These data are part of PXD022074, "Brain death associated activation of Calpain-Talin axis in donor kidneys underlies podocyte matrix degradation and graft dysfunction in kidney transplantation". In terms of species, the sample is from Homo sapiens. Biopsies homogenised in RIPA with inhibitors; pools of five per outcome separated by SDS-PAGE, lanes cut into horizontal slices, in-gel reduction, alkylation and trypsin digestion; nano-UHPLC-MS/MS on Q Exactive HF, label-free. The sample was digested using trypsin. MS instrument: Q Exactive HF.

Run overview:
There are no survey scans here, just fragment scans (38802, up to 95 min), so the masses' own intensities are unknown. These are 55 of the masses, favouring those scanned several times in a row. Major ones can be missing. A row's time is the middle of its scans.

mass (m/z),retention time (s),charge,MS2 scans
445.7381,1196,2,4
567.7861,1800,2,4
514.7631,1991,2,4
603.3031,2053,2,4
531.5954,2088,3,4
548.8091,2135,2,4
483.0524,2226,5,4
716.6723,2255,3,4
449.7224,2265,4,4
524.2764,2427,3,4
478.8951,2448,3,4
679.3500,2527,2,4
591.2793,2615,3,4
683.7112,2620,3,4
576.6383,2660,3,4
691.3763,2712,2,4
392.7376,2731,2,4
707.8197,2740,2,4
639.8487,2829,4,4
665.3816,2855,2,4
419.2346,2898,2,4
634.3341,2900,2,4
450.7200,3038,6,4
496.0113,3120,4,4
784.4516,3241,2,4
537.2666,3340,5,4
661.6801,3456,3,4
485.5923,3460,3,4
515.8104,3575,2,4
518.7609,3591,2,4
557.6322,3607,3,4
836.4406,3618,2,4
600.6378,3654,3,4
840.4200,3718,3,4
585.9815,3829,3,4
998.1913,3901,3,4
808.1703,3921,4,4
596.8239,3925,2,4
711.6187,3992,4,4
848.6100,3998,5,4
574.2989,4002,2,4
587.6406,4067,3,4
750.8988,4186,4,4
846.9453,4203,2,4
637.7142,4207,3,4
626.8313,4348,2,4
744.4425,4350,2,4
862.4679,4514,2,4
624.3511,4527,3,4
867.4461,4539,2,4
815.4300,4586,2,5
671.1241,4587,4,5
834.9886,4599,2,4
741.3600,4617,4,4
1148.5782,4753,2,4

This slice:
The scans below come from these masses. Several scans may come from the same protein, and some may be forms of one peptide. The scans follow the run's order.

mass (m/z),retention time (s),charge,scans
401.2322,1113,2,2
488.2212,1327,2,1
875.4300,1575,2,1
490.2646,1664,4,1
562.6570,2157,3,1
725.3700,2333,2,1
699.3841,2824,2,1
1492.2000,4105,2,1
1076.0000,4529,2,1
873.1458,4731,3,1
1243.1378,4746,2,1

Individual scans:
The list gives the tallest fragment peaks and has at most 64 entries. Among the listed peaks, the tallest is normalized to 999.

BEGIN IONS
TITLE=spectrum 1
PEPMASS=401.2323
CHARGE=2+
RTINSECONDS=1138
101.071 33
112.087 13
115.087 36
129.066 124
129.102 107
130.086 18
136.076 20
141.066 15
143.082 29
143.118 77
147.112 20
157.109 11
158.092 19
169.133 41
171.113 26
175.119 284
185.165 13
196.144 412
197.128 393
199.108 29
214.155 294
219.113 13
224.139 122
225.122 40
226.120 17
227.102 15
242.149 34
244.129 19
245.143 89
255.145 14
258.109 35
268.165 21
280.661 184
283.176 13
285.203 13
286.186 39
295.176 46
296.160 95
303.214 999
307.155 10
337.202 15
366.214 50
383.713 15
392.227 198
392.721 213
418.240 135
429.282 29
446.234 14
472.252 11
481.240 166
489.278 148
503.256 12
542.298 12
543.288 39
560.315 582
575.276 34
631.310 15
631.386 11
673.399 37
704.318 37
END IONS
Sequence: QIAADRK, 0.75; else something else, 0.25
Annotated peaks: a1 = 101.071 | Imm-R-NH3 = 112.087 | internal AA-CO = 115.087 | y1-H2O = 129.102 | y1-NH3 = 130.086 | internal AA = 143.082 | y1 = 147.112 | a2 = 214.155 | b2-H2O = 224.139 | b2-NH3 = 225.122 | b2 = 242.149 | y4^2 = 245.143 | internal AAD = 258.109 | y5^2 = 280.661 | y2-H2O = 285.203 | y2-NH3 = 286.186 | b3-H2O = 295.176 | b3-NH3 = 296.160 | y2 = 303.214 | y6^2 = 337.202 | b4-H2O = 366.214 | precursor-H2O^2 = 392.227 | precursor-NH3^2 = 392.721 | y3 = 418.240 | y4-NH3 = 472.252 | b5-H2O = 481.240 | y4 = 489.278 | y5-NH3 = 543.288 | y5 = 560.315 | y6 = 673.399

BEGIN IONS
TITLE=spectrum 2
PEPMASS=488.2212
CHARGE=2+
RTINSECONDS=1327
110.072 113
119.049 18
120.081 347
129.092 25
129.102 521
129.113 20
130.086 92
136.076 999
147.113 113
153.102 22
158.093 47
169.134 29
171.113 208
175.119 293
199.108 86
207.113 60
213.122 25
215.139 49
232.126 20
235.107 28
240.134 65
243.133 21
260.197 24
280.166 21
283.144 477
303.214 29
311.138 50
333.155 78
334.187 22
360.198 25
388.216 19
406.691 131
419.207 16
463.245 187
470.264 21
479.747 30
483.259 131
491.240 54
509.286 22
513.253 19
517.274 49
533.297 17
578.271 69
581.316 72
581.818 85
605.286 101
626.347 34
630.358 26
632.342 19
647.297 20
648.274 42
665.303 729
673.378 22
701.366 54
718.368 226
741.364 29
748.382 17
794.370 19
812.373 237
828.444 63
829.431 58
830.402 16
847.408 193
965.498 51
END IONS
Sequence: YFSDC(cam)KR, 0.99
From: Retinol dehydrogenase 12 (RDH12, Q96NR8)
Annotated peaks: Imm-F = 120.081 | Imm-R = 129.113 | Imm-Y = 136.076 | y1-NH3 = 158.093 | y1 = 175.119 | internal FS-CO = 207.113 | internal FS = 235.107 | a2 = 283.144 | y2 = 303.214 | b2 = 311.138 | y5^2 = 333.155 | y6^2 = 406.691 | y3 = 463.245 | y4 = 578.271 | y5-H2O = 647.297 | y5-NH3 = 648.274 | y5 = 665.303 | y6 = 812.373

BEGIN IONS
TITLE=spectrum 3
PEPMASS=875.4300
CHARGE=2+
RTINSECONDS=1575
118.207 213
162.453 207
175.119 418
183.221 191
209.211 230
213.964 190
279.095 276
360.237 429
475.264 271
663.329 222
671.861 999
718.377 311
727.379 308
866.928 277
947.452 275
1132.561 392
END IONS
Sequence: YDEPLGKNDGSVN(deam)GKR, 0.98
From: Tubulin-folding cofactor B (TBCB, Q99426)
Annotated peaks: y1 = 175.119 | b2 = 279.095 | y3 = 360.237 | y4 = 475.264 | y13^2 = 671.861 | y7 = 718.377 | y14-H2O^2 = 727.379 | y9 = 947.452 | y11 = 1132.561

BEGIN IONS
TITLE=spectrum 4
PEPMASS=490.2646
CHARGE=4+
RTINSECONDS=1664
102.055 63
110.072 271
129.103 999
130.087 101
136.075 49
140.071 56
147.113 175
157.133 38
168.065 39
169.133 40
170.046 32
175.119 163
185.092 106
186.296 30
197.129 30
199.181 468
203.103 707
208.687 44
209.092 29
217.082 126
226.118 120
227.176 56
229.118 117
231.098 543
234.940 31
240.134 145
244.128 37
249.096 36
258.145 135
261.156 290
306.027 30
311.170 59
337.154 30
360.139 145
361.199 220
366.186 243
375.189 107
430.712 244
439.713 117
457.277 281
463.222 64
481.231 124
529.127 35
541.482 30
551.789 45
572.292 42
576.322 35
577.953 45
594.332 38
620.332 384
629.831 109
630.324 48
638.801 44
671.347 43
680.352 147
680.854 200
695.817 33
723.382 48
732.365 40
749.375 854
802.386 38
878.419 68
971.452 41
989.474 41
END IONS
Sequence: IIDEKTGVIEHEHPVNK, 0.99
From: Disabled homolog 2 (DAB2, P98082)
Annotated peaks: Imm-E = 102.055 | Imm-H = 110.072 | y1-H2O = 129.103 | y1-NH3 = 130.087 | y1 = 147.113 | a2 = 199.181 | b2 = 227.176 | internal TGV-H2O = 240.134 | y2-NH3 = 244.128 | internal TGV = 258.145 | y2 = 261.156 | internal PVN = 311.170 | y4 = 457.277 | y9^2 = 551.789 | y15^3 = 577.953 | y5 = 594.332 | y11^2 = 629.831 | y12-H2O^2 = 671.347 | y12^2 = 680.352 | y12^2 13C = 680.854 | y6 = 723.382 | y8-H2O = 971.452 | y8 = 989.474
Probably co-isolated: TEEMKWR/2 at m/z 490.24, with y1 = 175.119 | b2 = 231.098 | b3 = 360.139 | y2 = 361.199 | y4 = 620.332 | y5 = 749.375 | y6 = 878.419

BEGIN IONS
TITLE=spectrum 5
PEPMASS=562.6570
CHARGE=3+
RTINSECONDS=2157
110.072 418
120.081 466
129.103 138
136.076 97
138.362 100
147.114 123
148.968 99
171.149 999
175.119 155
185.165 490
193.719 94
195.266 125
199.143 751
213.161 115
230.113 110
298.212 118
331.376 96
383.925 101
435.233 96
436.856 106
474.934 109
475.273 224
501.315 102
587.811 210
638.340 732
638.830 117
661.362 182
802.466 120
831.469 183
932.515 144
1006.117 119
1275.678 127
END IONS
Sequence: VVVITGANTGIGKETAR, 0.99
From: Retinol dehydrogenase 12 (RDH12, Q96NR8)
Annotated peaks: a2 = 171.149 | y1 = 175.119 | internal VI-CO = 185.165 | b2 = 199.143 | internal VI = 213.161 | y4-NH3^2 = 230.113 | b3 = 298.212 | y12^2 = 587.811 | y13^2 = 638.340 | y6 = 661.362 | y8 = 831.469 | y9 = 932.515 | y13 = 1275.678

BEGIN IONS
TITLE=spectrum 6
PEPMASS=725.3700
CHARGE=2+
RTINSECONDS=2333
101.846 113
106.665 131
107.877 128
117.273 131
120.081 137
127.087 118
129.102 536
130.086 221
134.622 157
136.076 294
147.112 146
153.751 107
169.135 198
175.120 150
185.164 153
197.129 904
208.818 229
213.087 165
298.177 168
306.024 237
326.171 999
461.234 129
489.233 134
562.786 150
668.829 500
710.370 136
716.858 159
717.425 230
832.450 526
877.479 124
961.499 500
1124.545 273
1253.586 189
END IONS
Sequence: (+26)-LGEYEDVSRVEK, 0.60; else something else, 0.40
From: Tubulin-folding cofactor B (TBCB, Q99426), if the peptide is right
Annotated peaks: y1-H2O = 129.102 | y1-NH3 = 130.086 | Imm-Y = 136.076 | y1 = 147.112 | a2 = 169.135 | b2 = 197.129 | a3 = 298.177 | b3 = 326.171 | b4 = 489.233 | y9^2 = 562.786 | precursor-NH3^2 = 716.858 | y6 = 717.425 | y7 = 832.450 | y8 = 961.499 | y9 = 1124.545 | y10 = 1253.586

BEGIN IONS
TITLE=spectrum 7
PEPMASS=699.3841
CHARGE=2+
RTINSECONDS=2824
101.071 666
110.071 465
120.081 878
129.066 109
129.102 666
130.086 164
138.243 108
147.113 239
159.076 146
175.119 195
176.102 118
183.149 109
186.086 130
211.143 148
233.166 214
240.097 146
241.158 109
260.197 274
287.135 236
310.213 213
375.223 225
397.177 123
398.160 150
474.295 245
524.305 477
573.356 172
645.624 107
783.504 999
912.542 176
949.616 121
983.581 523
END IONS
Sequence: TGQQAEPLVVDLK, 0.99
From: Disabled homolog 2 (DAB2, P98082)
Annotated peaks: Imm-Q = 101.071 | y1-H2O = 129.102 | y1-NH3 = 130.086 | y1 = 147.113 | b2 = 159.076 | internal PL-CO = 183.149 | internal GQ = 186.086 | internal PL = 211.143 | y2 = 260.197 | b3 = 287.135 | internal PLV = 310.213 | y3 = 375.223 | b4-H2O = 397.177 | b4-NH3 = 398.160 | y4 = 474.295 | internal PLVVD = 524.305 | y5 = 573.356 | y7 = 783.504 | y8 = 912.542 | y9 = 983.581

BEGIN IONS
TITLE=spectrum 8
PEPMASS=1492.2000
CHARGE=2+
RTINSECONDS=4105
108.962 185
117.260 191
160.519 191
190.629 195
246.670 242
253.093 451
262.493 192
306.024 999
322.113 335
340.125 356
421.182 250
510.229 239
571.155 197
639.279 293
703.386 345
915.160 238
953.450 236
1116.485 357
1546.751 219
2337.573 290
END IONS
Sequence: unknown

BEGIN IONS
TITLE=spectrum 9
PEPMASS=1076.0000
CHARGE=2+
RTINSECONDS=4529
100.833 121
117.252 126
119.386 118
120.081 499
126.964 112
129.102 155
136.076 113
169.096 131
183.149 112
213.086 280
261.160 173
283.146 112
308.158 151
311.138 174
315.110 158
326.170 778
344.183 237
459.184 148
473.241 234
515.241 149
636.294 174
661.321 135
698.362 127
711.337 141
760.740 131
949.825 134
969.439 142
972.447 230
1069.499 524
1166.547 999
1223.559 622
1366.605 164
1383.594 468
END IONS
Sequence: ETLFYIC(cam)GPPPMTDFFSK isolated at M+1, 0.90
From: Oxidoreductase NAD-binding domain-containing protein 1 (OXNAD1, Q96HP4)
Annotated peaks: Imm-F = 120.081 | y1-H2O = 129.102 | Imm-Y = 136.076 | b2-H2O = 213.086 | internal LF = 261.160 | internal FY = 311.138 | internal C(cam)GP = 315.110 | b3-H2O = 326.170 | b3 = 344.183 | b4-H2O = 473.241 | b5-H2O = 636.294 | y8 = 972.447 | y9 = 1069.499 | y10 = 1166.547 | y11 = 1223.559 | y12 = 1383.594

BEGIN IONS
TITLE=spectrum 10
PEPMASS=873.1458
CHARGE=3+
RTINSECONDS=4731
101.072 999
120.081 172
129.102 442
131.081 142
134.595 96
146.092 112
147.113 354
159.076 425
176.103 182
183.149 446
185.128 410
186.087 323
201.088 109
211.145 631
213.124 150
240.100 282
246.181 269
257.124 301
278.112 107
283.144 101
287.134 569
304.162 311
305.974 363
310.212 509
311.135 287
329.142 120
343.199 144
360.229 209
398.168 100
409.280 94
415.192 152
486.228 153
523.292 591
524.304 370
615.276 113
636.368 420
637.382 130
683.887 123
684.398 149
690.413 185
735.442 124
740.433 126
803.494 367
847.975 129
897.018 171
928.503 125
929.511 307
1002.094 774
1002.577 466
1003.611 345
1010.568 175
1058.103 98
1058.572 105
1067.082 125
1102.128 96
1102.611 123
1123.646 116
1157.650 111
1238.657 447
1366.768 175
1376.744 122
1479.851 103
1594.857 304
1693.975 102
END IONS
Against scan 7, the neutral mass is about 1219.66 Da heavier. Recurring here: that scan's b2, b3 and y1. Moved by the same mass: that scan's y2 to 1479.851 (y12 here), y3 to 1594.857 (y13 here), y4 to 1693.975 (y14 here).
Sequence: TGQQAEPLVVDLKDLFQVIYNVK, 0.99
From: Disabled homolog 2 (DAB2, P98082)
Annotated peaks: Imm-Q = 101.072 | Imm-F = 120.081 | y1-H2O = 129.102 | a2 = 131.081 | y1 = 147.113 | b2 = 159.076 | internal PL-CO = 183.149 | internal GQ = 186.087 | internal AE = 201.088 | internal PL = 211.145 | y2 = 246.181 | internal QQ = 257.124 | internal YN = 278.112 | b3 = 287.134 | internal PLV = 310.212 | y3-NH3 = 343.199 | y3 = 360.229 | b4-NH3 = 398.168 | internal PLVV = 409.280 | b4 = 415.192 | b5 = 486.228 | y4 = 523.292 | internal PLVVD = 524.304 | b6 = 615.276 | y5 = 636.368 | y11^2 = 683.887 | y6 = 735.442 | y12^2 = 740.433 | y15^2 = 897.018 | y17^2 = 1002.094 | y8 = 1010.568 | y18-NH3^2 = 1058.103 | y19^2 = 1102.128 | y9 = 1123.646 | y20-NH3^2 = 1157.650 | y10 = 1238.657 | y11 = 1366.768 | y12 = 1479.851 | y13 = 1594.857 | y14 = 1693.975

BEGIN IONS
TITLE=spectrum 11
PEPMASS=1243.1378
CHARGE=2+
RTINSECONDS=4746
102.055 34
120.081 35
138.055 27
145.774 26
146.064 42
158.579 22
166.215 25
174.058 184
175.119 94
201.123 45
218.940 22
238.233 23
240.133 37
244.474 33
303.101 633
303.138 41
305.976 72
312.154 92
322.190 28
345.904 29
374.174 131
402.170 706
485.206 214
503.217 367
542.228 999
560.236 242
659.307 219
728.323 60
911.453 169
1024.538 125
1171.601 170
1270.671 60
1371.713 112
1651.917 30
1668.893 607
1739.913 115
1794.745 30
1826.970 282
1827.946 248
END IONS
Sequence: (ac)-MEVTGVSAPTVTVFISSSLNTFR, 0.99
From: Tubulin-folding cofactor B (TBCB, Q99426)
Annotated peaks: Imm-E = 102.055 | Imm-F = 120.081 | a1 = 146.064 | b1 = 174.058 | y1 = 175.119 | internal VT = 201.123 | b2 = 303.101 | y2 = 322.190 | a3 = 374.174 | b3 = 402.170 | b4-H2O = 485.206 | b4 = 503.217 | b5-H2O = 542.228 | b5 = 560.236 | b6 = 659.307 | b7-H2O = 728.323 | y8 = 911.453 | y9 = 1024.538 | y10 = 1171.601 | y11 = 1270.671 | y12 = 1371.713 | y15 = 1668.893 | y16 = 1739.913 | y17 = 1826.970

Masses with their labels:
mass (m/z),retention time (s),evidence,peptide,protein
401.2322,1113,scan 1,QIAADRK (uncertain),-
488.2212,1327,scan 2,YFSDC(cam)KR,RDH12
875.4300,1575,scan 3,YDEPLGKNDGSVN(deam)GKR,TBCB
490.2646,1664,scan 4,IIDEKTGVIEHEHPVNK,DAB2
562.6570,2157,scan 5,VVVITGANTGIGKETAR,RDH12
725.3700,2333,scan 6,(+26)-LGEYEDVSRVEK (uncertain),"TBCB, if the peptide is right"
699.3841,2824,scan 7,TGQQAEPLVVDLK,DAB2
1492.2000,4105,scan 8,unknown,-
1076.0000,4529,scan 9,ETLFYIC(cam)GPPPMTDFFSK isolated at M+1,OXNAD1
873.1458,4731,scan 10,TGQQAEPLVVDLKDLFQVIYNVK,DAB2
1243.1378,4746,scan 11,(ac)-MEVTGVSAPTVTVFISSSLNTFR,TBCB

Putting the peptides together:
- Scans 2 and 5: 2 peptides of Retinol dehydrogenase 12 (RDH12, Q96NR8). These scans cover residues 41-57 and 281-287 of its 316 residues.
- Scans 3 and 11: 2 peptides of Tubulin-folding cofactor B (TBCB, Q99426). These scans cover residues 1-23 and 197-212 of its 244 residues. Scan 6 may belong here too.
- Scans 4, 7 and 10: 3 peptides of Disabled homolog 2 (DAB2, P98082). These scans cover residues 104-120 and 151-173 of its 770 residues.